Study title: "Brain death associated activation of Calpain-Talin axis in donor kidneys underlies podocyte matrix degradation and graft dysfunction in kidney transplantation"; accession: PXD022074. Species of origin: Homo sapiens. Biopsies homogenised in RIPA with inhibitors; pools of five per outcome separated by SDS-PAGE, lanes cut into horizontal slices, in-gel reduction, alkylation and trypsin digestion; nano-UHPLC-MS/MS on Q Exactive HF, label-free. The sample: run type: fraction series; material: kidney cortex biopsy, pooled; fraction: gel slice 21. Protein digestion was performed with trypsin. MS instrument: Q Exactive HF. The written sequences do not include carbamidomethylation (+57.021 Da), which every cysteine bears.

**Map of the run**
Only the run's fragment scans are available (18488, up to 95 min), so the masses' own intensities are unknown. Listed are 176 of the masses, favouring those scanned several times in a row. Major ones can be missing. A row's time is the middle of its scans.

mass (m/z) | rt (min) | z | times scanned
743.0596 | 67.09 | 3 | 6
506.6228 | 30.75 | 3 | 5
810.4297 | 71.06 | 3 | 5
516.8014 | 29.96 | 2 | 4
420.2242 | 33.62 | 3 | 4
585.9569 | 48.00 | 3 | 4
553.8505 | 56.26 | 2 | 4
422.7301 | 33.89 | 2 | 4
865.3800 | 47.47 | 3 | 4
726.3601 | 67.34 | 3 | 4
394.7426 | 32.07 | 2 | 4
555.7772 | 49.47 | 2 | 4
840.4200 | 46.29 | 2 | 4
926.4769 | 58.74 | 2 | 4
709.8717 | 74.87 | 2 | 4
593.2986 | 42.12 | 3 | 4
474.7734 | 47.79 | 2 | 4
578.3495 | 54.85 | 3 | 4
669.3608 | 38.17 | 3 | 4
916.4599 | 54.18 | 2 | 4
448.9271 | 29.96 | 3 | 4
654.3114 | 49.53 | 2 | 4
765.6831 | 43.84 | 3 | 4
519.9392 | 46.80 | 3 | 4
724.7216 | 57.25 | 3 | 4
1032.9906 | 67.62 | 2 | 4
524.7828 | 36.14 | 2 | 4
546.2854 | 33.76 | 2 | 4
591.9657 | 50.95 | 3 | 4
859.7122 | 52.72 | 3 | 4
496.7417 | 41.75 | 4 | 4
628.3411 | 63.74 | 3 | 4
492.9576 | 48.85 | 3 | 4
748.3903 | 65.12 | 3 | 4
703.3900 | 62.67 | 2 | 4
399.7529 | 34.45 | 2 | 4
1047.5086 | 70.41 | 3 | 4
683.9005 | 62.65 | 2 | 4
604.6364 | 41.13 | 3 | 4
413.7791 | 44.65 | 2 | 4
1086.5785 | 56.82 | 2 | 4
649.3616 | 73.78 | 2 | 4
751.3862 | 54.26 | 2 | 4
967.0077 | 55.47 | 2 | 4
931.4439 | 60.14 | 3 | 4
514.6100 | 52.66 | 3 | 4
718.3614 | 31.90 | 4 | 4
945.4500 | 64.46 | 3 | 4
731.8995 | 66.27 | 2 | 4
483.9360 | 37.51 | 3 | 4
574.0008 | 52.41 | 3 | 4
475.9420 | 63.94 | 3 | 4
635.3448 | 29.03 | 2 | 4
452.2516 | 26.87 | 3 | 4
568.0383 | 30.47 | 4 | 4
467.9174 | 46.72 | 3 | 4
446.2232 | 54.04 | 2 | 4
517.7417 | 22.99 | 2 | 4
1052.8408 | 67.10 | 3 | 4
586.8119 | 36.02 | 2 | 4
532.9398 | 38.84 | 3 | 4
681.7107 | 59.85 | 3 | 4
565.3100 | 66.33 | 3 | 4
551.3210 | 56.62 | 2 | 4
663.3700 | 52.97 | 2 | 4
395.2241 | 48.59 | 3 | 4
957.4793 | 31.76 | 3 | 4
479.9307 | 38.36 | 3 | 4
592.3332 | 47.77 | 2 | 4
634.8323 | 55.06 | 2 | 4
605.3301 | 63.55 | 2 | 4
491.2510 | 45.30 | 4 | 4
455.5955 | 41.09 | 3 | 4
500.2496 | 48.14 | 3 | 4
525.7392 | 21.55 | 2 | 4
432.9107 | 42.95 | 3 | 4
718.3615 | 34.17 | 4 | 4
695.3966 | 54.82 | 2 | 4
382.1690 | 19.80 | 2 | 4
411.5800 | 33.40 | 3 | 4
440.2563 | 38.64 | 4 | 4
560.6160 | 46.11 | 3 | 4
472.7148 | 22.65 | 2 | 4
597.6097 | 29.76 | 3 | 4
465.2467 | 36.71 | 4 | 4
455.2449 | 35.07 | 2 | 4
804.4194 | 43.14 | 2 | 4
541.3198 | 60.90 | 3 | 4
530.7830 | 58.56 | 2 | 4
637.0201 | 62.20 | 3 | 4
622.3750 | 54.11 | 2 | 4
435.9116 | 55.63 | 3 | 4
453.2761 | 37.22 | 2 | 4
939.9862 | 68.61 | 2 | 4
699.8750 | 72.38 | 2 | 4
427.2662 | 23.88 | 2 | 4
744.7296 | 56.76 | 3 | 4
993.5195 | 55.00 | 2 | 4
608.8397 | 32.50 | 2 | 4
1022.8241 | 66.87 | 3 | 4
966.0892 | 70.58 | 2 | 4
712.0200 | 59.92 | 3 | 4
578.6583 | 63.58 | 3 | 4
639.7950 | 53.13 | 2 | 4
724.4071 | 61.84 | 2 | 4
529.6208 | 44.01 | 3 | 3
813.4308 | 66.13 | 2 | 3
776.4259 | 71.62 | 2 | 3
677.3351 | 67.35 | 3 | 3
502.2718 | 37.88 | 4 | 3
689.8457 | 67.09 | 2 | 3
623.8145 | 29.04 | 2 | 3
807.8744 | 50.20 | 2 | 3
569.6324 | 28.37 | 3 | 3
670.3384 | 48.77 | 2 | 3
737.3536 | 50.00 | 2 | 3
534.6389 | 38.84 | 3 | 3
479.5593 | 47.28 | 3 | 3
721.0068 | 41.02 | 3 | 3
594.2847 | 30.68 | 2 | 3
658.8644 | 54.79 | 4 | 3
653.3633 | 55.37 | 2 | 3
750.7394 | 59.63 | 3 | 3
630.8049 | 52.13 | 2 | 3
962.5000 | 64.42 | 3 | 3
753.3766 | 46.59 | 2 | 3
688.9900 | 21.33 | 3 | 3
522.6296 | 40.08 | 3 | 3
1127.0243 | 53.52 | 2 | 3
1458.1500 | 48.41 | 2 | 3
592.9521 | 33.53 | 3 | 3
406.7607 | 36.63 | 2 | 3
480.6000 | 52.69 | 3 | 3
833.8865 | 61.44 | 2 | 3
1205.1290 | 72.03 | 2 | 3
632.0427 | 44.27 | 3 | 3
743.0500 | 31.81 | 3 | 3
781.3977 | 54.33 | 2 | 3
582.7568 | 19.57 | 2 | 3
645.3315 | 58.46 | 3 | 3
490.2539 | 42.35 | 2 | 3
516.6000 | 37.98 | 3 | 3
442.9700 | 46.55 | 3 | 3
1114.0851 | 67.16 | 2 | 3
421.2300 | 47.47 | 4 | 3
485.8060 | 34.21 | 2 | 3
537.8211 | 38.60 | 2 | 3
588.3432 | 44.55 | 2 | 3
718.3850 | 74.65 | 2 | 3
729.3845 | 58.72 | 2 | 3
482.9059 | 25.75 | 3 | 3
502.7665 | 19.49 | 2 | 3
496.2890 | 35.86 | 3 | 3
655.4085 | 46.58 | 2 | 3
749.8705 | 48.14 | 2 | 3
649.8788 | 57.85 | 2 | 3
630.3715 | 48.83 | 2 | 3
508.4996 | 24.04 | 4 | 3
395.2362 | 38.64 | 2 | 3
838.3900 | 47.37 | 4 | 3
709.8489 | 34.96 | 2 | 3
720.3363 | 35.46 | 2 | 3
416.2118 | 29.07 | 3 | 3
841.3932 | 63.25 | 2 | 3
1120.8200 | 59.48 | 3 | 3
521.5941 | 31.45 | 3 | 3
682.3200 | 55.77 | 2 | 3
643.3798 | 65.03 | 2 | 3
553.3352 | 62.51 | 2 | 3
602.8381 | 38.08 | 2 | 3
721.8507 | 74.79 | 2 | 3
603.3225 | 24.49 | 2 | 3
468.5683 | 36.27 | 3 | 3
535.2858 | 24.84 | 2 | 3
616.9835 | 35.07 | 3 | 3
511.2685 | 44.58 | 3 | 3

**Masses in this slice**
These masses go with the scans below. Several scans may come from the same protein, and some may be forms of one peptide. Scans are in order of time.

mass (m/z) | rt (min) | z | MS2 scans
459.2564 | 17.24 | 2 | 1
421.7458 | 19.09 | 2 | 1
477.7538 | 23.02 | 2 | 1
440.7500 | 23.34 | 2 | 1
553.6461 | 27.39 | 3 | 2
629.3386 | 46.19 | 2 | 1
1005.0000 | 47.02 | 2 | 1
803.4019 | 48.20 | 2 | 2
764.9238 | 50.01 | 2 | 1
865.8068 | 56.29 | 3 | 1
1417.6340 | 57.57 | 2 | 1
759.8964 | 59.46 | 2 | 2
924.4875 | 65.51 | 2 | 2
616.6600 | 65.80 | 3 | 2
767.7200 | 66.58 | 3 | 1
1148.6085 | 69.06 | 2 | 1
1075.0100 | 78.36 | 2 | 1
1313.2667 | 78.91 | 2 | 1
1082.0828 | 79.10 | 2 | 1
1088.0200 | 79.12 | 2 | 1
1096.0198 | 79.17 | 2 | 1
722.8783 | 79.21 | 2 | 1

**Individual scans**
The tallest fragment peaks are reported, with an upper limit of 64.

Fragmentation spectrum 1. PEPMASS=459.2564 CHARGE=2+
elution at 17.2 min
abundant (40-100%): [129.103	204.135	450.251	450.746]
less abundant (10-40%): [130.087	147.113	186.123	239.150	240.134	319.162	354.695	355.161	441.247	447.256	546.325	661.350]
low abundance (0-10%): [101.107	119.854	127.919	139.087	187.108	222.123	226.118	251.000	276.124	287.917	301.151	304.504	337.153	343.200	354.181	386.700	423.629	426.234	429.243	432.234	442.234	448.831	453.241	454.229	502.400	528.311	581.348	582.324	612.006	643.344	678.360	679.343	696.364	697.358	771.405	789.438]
Fragment matches:
101.107 imm K
129.103 y1-H2O
130.087 y1-NH3
147.113 y1
186.123 y2-H2O
187.108 y2-NH3
204.135 y2
239.150 b2-H2O
240.134 b2-NH3
301.151 y3-H2O
319.162 y3
343.200 internal KDV
354.181 b3-H2O
355.161 b3-NH3
429.243 y4-H2O
447.256 y4
450.251 parent-H2O++
450.746 parent-NH3++
453.241 b4-H2O
454.229 b4-NH3
528.311 y5-H2O
546.325 y5
581.348 b5-H2O
582.324 b5-NH3
643.344 y6-H2O
661.350 y6
696.364 b6-H2O
697.358 b6-NH3
771.405 b7
789.438 y7
Best candidate: QKDVKDGK
Match confidence: confident, 99%
Protein: Small ribosomal subunit protein uS13 (RPS18, P62269)

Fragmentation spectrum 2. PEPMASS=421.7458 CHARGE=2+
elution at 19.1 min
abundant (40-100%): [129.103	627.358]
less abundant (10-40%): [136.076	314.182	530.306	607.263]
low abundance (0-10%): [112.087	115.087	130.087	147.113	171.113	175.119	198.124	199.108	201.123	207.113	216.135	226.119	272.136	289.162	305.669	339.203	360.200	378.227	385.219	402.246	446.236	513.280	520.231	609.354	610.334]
Fragment matches:
112.087 imm R-NH3
175.119 y1
198.124 b2-H2O
199.108 b2-NH3
216.135 b2
226.119 internal PQ
272.136 y2-NH3
289.162 y2
305.669 y5-NH3++
314.182 y5++
339.203 internal PQL
378.227 y6++
385.219 y3-NH3
402.246 y3
513.280 y4-NH3
530.306 y4
610.334 y5-NH3
627.358 y5
Best candidate: SKPQLNR
Match confidence: confident, 99%
Protein: Large ribosomal subunit protein mL66 (MRPS18A, Q9NVS2)

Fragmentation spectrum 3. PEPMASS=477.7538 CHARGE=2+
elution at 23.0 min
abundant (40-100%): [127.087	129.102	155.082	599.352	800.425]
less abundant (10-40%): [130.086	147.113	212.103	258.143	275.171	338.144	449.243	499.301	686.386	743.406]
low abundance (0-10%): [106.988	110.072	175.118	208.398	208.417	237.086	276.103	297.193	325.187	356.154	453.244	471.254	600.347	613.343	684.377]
Fragment matches:
127.087 a2
129.102 y1-H2O
130.086 y1-NH3
147.113 y1
155.082 b2
212.103 b3
258.143 y2-NH3
275.171 y2
325.187 internal PGGL
338.144 b5-H2O
356.154 b5
449.243 y10++
453.244 internal PGGLQ
599.352 y6
686.386 y7
743.406 y8
800.425 y9
Best candidate: GPGGSPGGLQK
Match confidence: confident, 99%
Protein: Protein phosphatase 1 regulatory subunit 14A (PPP1R14A, Q96A00)

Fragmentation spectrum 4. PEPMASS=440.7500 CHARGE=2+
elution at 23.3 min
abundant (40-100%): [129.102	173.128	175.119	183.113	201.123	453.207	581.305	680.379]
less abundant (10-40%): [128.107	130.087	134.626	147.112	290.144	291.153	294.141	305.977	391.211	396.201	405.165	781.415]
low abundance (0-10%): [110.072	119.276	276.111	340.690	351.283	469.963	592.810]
Fragment matches:
173.128 a2
175.119 y1
183.113 b2-H2O
201.123 b2
290.144 y2
291.153 y4++
340.690 y5++
391.211 y6++
453.207 y3
581.305 y4
680.379 y5
781.415 y6
Best candidate: VTVKYDR
Match confidence: confident, 99%
Protein: Protein phosphatase 1 regulatory subunit 14A (PPP1R14A, Q96A00) (or a close relative)

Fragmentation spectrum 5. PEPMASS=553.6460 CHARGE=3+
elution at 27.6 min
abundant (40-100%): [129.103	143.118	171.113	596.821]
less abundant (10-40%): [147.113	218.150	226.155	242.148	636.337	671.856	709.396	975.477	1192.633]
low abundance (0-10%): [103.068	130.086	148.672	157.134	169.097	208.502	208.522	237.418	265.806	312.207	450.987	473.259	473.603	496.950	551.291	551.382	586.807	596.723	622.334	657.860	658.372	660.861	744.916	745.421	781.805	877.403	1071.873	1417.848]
Fragment matches:
129.103 y1-H2O
130.086 y1-NH3
143.118 a2
147.113 y1
169.097 internal AP
171.113 b2
218.150 y2
226.155 internal PK
242.148 b3
596.821 y11++
622.334 b12++
660.861 y12++
671.856 b13++
709.396 y13++
744.916 y14++
745.421 y14++ isotope
1192.633 y11
Best candidate: AVAPKPSSRGEYVVAK
Match confidence: confident, 99%
Protein: NADH dehydrogenase [ubiquinone] iron-sulfur protein 7, mitochondrial (NDUFS7, O75251)

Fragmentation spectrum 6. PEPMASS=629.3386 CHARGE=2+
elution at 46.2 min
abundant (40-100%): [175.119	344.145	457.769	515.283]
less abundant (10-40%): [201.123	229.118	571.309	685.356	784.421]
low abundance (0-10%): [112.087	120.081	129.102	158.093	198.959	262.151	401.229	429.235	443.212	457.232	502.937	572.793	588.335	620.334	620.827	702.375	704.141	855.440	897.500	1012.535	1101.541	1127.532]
Fragment matches:
112.087 imm R-NH3
158.093 y1-NH3
175.119 y1
201.123 a2
229.118 b2
344.145 b3
401.229 y6++
429.235 a4
443.212 internal DDLV
457.232 b4
457.769 y7++
515.283 y8++
571.309 y4-NH3
572.793 y9++
588.335 y4
620.334 parent-H2O++
620.827 parent-NH3++
685.356 y5-NH3
702.375 y5
784.421 y6-NH3
897.500 y7-NH3
1012.535 y8-NH3
Best candidate: LDDLVNWARR
Match confidence: confident, 99%
Protein: NADH dehydrogenase [ubiquinone] iron-sulfur protein 7, mitochondrial (NDUFS7, O75251)

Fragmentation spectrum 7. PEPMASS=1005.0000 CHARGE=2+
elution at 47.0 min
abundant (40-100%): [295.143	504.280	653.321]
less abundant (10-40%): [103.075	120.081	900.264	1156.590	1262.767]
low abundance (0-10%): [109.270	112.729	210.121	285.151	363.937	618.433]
Fragment matches:
120.081 imm F
295.143 b2
504.280 y4
653.321 internal PPQKSD
1156.590 y10
Best candidate: FFIVACDPPQKSDPPYK
Match confidence: possible, 60%
Protein: Ribonuclease K6 (RNASE6, Q93091), if the peptide is right

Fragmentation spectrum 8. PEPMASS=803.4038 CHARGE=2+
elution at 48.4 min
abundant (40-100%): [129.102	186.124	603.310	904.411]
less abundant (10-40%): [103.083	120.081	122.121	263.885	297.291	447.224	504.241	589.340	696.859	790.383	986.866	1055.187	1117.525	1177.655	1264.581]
Fragment matches:
120.081 imm F
129.102 y1-H2O
186.124 a2
447.224 y4
504.241 y5
603.310 y6
696.859 y12++
904.411 y8
1117.525 y10
1264.581 y11
Best candidate: NVKFNVWDVGGQDK
Match confidence: confident, 99%
Protein: ADP-ribosylation factor 6 (ARF6, P62330)

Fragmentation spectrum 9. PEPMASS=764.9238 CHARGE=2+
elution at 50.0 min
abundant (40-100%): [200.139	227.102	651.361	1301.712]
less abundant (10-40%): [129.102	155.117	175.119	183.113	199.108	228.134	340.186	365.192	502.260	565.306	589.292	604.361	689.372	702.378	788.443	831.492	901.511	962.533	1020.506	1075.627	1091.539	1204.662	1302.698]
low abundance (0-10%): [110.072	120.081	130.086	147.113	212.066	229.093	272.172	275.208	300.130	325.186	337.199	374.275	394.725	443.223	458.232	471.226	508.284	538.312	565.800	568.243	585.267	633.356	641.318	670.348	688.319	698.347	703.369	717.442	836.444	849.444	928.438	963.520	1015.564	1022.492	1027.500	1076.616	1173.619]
Fragment matches:
129.102 y1-H2O
130.086 y1-NH3
147.113 y1
199.108 internal PE-CO
200.139 a2
227.102 internal PE
228.134 b2
275.208 y2
325.186 b3
340.186 internal LPE
374.275 y3
471.226 internal PEIM
538.312 y9++
585.267 internal PEIMN
604.361 y5
651.361 y11++
698.347 b6
717.442 y6
831.492 y7
962.533 y8
1075.627 y9
1204.662 y10
1301.712 y11
Best candidate: NLPEIMNITEVKK
Match confidence: confident, 99%
Protein: EKC/KEOPS complex subunit TPRKB (TPRKB, Q9Y3C4)

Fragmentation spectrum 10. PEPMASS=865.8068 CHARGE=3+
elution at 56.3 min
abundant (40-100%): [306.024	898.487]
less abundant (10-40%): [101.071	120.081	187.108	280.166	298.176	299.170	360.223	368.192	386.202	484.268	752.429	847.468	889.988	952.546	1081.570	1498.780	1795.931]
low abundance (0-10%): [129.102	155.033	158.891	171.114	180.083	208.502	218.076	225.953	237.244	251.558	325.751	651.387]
Fragment matches:
101.071 imm Q
120.081 imm F
129.102 y1-H2O
171.114 b2
187.108 internal SV
280.166 internal PTV-H2O
298.176 internal PTV
299.170 b3
360.223 y3
368.192 b4-H2O
386.202 b4
651.387 y5
752.429 y6
889.988 y16-NH3++
898.487 y16++
952.546 y8
1081.570 y9
1498.780 y13
1795.931 y16
Best candidate: LGQSVTTIPTVGFNVETVTYKNVK
Match confidence: probable, 90%
Protein: ADP-ribosylation factor 6 (ARF6, P62330)

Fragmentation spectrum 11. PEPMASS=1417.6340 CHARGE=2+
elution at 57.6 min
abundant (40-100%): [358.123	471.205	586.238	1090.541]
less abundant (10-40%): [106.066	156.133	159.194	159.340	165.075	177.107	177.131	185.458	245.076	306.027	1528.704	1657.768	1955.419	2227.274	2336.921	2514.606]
Fragment matches:
245.076 internal DE
358.123 b3
471.205 b4
586.238 b5
1090.541 y9
1528.704 y13
Best candidate: (ac)-ADEIDFTTGDAGASSTYPMQCSALRK
Match confidence: possible, 60%
Protein: Eukaryotic translation initiation factor 5A-2 (EIF5A2, Q9GZV4), if the peptide is right

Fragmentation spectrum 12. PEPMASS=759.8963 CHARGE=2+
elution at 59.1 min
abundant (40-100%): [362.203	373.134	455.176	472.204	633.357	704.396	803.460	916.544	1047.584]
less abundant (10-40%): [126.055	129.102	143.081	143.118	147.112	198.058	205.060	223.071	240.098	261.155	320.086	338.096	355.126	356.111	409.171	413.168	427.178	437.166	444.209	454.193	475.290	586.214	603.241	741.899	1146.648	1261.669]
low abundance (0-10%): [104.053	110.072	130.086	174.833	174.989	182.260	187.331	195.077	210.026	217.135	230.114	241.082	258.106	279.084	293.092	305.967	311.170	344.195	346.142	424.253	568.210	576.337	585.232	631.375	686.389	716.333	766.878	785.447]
Fragment matches:
104.053 imm M
129.102 y1-H2O
130.086 y1-NH3
143.081 a1
147.112 y1
230.114 a2
240.098 b2-H2O
241.082 b2-NH3
258.106 b2
261.155 y2
344.195 y3-H2O
346.142 internal DVM
355.126 b3-H2O
356.111 b3-NH3
362.203 y3
373.134 b3
444.209 a4
454.193 b4-H2O
455.176 b4-NH3
472.204 b4
475.290 y4
576.337 y5
585.232 b5-H2O
586.214 b5-NH3
603.241 b5
633.357 y6
686.389 y7-H2O
704.396 y7
716.333 b6
785.447 y8-H2O
803.460 y8
916.544 y9
1047.584 y10
1146.648 y11
1261.669 y12
Best candidate: (ac)-QSDVMIVAGTLTNK
Match confidence: possible, 60%
Protein: NADH dehydrogenase [ubiquinone] iron-sulfur protein 7, mitochondrial (NDUFS7, O75251), if the peptide is right

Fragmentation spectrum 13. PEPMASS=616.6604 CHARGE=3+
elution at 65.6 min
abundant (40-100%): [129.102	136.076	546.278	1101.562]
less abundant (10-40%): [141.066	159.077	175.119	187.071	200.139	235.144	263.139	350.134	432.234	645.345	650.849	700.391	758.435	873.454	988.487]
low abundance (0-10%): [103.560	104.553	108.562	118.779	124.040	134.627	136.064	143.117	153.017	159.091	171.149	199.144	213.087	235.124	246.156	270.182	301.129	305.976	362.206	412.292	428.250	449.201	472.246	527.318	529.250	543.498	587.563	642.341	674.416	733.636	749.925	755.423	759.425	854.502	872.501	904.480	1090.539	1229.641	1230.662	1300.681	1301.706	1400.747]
Fragment matches:
136.076 imm Y
159.077 a2
159.091 imm W
171.149 internal VV-CO
175.119 y1
187.071 b2
199.144 internal VV
200.139 internal AK
235.144 internal YV-CO
246.156 y2
263.139 internal YV
270.182 internal VVA
301.129 internal NW
350.134 b3
362.206 internal YVV
412.292 internal VAKL
428.250 internal AKLD
432.234 y3
449.201 b4
529.250 y4-NH3
546.278 y4
642.341 y11-NH3++
645.345 y5
650.849 y11++
700.391 y12++
749.925 y13++
758.435 y6
873.454 y7
988.487 y8
1090.539 b10
1101.562 y9
1229.641 y10
1300.681 y11
Best candidate: GEYVVAKLDDLVNWAR
Match confidence: confident, 99%
Protein: NADH dehydrogenase [ubiquinone] iron-sulfur protein 7, mitochondrial (NDUFS7, O75251)

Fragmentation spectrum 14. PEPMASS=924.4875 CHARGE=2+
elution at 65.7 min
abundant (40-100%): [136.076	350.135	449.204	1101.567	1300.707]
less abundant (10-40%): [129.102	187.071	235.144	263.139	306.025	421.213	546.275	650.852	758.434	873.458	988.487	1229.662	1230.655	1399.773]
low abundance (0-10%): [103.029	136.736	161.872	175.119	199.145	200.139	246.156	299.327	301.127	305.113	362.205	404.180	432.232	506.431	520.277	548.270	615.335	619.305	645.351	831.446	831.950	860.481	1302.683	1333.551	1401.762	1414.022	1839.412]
Same neutral mass as scan 13, in a different charge state and at about the same time. The peaks in common include scan 13's y5, y6, y7, y8, y9, y10, y11 and y11++.
Fragment matches:
136.076 imm Y
175.119 y1
187.071 b2
199.145 internal VV
200.139 internal AK
235.144 internal YV-CO
246.156 y2
263.139 internal YV
301.127 internal NW
350.135 b3
362.205 internal YVV
432.232 y3
449.204 b4
520.277 a5
546.275 y4
548.270 b5
615.335 y10++
619.305 b6
645.351 y5
650.852 y11++
758.434 y6
831.446 y14++
831.950 y14++ isotope
860.481 b8
873.458 y7
988.487 y8
1101.567 y9
1229.662 y10
1230.655 y10 isotope
1300.707 y11
1302.683 b12
1399.773 y12
Best candidate: GEYVVAKLDDLVNWAR
Match confidence: confident, 99%
Protein: NADH dehydrogenase [ubiquinone] iron-sulfur protein 7, mitochondrial (NDUFS7, O75251)

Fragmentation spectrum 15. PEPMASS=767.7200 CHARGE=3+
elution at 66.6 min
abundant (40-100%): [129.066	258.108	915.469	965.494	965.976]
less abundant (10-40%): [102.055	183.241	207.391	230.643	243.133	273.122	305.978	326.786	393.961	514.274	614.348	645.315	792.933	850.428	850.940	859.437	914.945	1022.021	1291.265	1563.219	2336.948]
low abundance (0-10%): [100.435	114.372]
Fragment matches:
102.055 imm E
129.066 b2
243.133 internal EL
258.108 b3
514.274 y4
614.348 y10++
645.315 y5
792.933 y13++
850.428 y14++
859.437 y7
965.494 y16++
1022.021 y17++
Best candidate: AGELTEDEVERVITIMQNPR picked at isotope +1
Match confidence: unlikely, 25%
Protein: Small ribosomal subunit protein uS13 (RPS18, P62269), if the peptide is right

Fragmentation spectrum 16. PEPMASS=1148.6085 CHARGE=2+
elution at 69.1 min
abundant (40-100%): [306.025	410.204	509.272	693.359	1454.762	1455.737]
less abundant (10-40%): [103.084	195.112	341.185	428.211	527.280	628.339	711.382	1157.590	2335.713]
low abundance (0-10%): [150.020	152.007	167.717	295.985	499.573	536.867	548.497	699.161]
Fragment matches:
195.112 b2-H2O
341.185 b3
410.204 b4-H2O
428.211 b4
509.272 b5-H2O
527.280 b5
628.339 b6
711.382 b7-H2O
1157.590 y10
1454.762 y13
Best candidate: (ac)-LGQSVTTIPTVGFNVETVTYK
Match confidence: possible, 40%
Protein: ADP-ribosylation factor 6 (ARF6, P62330), if the peptide is right

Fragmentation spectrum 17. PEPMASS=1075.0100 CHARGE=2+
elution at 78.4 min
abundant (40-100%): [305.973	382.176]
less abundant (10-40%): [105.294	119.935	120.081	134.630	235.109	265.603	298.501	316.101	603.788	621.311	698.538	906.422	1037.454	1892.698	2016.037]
Fragment matches:
120.081 imm F
235.109 b2
382.176 b3
906.422 y9
1037.454 y10
Best candidate: AYFILDEFLMGGDVQDTSK
Match confidence: possible, 60%
Protein: AP-1 complex subunit sigma-1A (AP1S1, P61966), if the peptide is right

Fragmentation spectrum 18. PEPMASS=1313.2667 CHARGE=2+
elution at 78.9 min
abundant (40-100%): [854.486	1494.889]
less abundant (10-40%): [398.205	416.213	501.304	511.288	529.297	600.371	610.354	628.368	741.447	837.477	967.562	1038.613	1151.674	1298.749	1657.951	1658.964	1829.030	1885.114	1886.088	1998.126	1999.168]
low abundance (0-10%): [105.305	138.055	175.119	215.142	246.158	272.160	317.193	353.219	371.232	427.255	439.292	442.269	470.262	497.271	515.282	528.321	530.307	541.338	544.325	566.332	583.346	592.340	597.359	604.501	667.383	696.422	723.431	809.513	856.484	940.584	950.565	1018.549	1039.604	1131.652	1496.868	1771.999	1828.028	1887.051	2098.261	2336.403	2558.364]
Fragment matches:
175.119 y1
215.142 internal LT
246.158 y2
272.160 internal GLT
317.193 y3
371.232 internal TGLV
398.205 b5-H2O
416.213 b5
501.304 a6
511.288 b6-H2O
528.321 internal PVFLA
529.297 b6
544.325 y6
600.371 a7
610.354 b7-H2O
628.368 b7
723.431 b8-H2O
741.447 b8
837.477 b10-H2O
854.486 y9
950.565 b11-H2O
967.562 y10
1038.613 y11
1131.652 b12
1151.674 y12
1298.749 y13
1494.889 y15
1657.951 y16
1658.964 b17
1828.028 y18
1829.030 y18 isotope
1998.126 y20
Best candidate: SGLTGLVIGGLYPVFLAIPVNGGLAAR
Match confidence: confident, 99%
Protein: Transmembrane protein 126A (TMEM126A, Q9H061)

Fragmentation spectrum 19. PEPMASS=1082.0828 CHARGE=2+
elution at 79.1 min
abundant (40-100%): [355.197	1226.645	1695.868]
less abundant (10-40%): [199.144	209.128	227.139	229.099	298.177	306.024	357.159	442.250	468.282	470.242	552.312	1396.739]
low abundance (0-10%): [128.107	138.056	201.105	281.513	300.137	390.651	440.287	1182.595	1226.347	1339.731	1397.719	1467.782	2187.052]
Fragment matches:
128.107 a1
199.144 a2
201.105 internal PM-CO
209.128 b2-H2O
227.139 b2
229.099 internal PM
298.177 b3
300.137 internal PMA
355.197 b4
357.159 internal PMAG
440.287 a5
468.282 b5
470.242 internal PMAGI
552.312 y4
1226.645 y10
1339.731 y11
1396.739 y12
1467.782 y13
1695.868 y15
Best candidate: (ac)-IAAGLPMAGIPFLTTDLTYR
Match confidence: possible, 40%
Protein: Transmembrane protein 126A (TMEM126A, Q9H061), if the peptide is right

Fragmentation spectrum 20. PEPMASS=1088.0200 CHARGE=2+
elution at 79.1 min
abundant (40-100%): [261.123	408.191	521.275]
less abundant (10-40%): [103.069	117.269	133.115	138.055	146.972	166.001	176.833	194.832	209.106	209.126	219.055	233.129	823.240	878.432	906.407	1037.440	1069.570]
Fragment matches:
233.129 a2
261.123 b2
408.191 b3
521.275 b4
878.432 b7
906.407 y9
1037.440 y10
Best candidate: (+26)-AYFILDEFLMGGDVQDTSK
Match confidence: possible, 40%
Protein: AP-1 complex subunit sigma-1A (AP1S1, P61966), if the peptide is right

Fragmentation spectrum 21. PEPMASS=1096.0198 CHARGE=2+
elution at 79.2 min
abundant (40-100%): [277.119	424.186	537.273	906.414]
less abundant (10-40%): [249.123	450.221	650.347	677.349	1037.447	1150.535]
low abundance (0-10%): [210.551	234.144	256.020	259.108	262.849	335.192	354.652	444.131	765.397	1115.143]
Fragment matches:
234.144 y2
249.123 a2
259.108 b2-H2O
277.119 b2
335.192 y3
424.186 b3
450.221 y4
537.273 b4
650.347 b5
677.349 y6
765.397 b6
906.414 y9
1037.447 y10
1150.535 y11
Best candidate: (ac)-AYFILDEFLMGGDVQDTSK
Match confidence: probable, 90%
Protein: AP-1 complex subunit sigma-1A (AP1S1, P61966)

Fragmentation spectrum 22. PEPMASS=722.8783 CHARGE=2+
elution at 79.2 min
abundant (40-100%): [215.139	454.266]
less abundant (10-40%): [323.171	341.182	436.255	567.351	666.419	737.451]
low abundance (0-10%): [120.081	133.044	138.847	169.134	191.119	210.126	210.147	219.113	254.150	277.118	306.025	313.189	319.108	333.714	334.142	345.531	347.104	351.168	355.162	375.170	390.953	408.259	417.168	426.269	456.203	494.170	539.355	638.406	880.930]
Fragment matches:
120.081 imm F
133.044 imm C(cam)
169.134 a2
191.119 internal AF-CO
215.139 y2
219.113 internal AF
254.150 b3
277.118 internal FE
313.189 a4
323.171 b4-H2O
334.142 internal FEG
341.182 b4
347.104 internal EGC
375.170 y3
426.269 a5
436.255 b5-H2O
454.266 b5
494.170 internal FEGC
539.355 a6
567.351 b6
666.419 b7
737.451 b8
Best candidate: (+26)-LGGSLIVAFEGCPV
Match confidence: probable, 90%
Protein: Destrin (DSTN, P60981)

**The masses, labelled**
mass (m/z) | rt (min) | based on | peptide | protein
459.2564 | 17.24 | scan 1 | QKDVKDGK | RPS18
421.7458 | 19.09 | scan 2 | SKPQLNR | MRPS18A
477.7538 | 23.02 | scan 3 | GPGGSPGGLQK | PPP1R14A
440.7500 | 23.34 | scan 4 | VTVKYDR | PPP1R14A (or a close relative)
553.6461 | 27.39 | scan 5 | AVAPKPSSRGEYVVAK | NDUFS7
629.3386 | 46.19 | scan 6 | LDDLVNWARR | NDUFS7
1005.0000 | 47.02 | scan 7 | FFIVACDPPQKSDPPYK (uncertain) | RNASE6, if the peptide is right
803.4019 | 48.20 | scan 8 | NVKFNVWDVGGQDK | ARF6
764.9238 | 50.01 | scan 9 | NLPEIMNITEVKK | TPRKB
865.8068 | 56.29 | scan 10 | LGQSVTTIPTVGFNVETVTYKNVK | ARF6
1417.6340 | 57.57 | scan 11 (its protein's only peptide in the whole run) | (ac)-ADEIDFTTGDAGASSTYPMQCSALRK (uncertain) | EIF5A2, if the peptide is right (rests on one peptide)
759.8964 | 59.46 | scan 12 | (ac)-QSDVMIVAGTLTNK (uncertain) | NDUFS7, if the peptide is right
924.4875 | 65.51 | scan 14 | GEYVVAKLDDLVNWAR | NDUFS7
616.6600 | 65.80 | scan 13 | GEYVVAKLDDLVNWAR | NDUFS7
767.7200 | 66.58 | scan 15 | AGELTEDEVERVITIMQNPR picked at isotope +1 (only a guess) | RPS18, if the peptide is right
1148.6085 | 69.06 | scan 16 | (ac)-LGQSVTTIPTVGFNVETVTYK (only a guess) | ARF6, if the peptide is right
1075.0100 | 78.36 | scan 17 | AYFILDEFLMGGDVQDTSK (uncertain) | AP1S1, if the peptide is right
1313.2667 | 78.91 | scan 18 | SGLTGLVIGGLYPVFLAIPVNGGLAAR | TMEM126A
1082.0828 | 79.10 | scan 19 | (ac)-IAAGLPMAGIPFLTTDLTYR (only a guess) | TMEM126A, if the peptide is right
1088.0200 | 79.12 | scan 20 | (+26)-AYFILDEFLMGGDVQDTSK (only a guess) | AP1S1, if the peptide is right
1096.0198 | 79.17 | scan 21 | (ac)-AYFILDEFLMGGDVQDTSK | AP1S1
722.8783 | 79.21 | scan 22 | (+26)-LGGSLIVAFEGCPV | DSTN

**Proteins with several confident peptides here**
- Scans 3 and 4: 2 peptides of Protein phosphatase 1 regulatory subunit 14A (PPP1R14A, Q96A00). These scans cover residues 22-32 and 37-43 of its 147 residues. 1 of the peptides could also come from a close relative.
- Scans 5, 6, 13 and 14: 3 peptides of NADH dehydrogenase [ubiquinone] iron-sulfur protein 7, mitochondrial (NDUFS7, O75251). These scans cover residues 51-76 of its 213 residues. Scan 12 may belong here too.
- Scans 8 and 10: 2 peptides of ADP-ribosylation factor 6 (ARF6, P62330). These scans cover residues 35-69 of its 175 residues. Scan 16 may belong here too.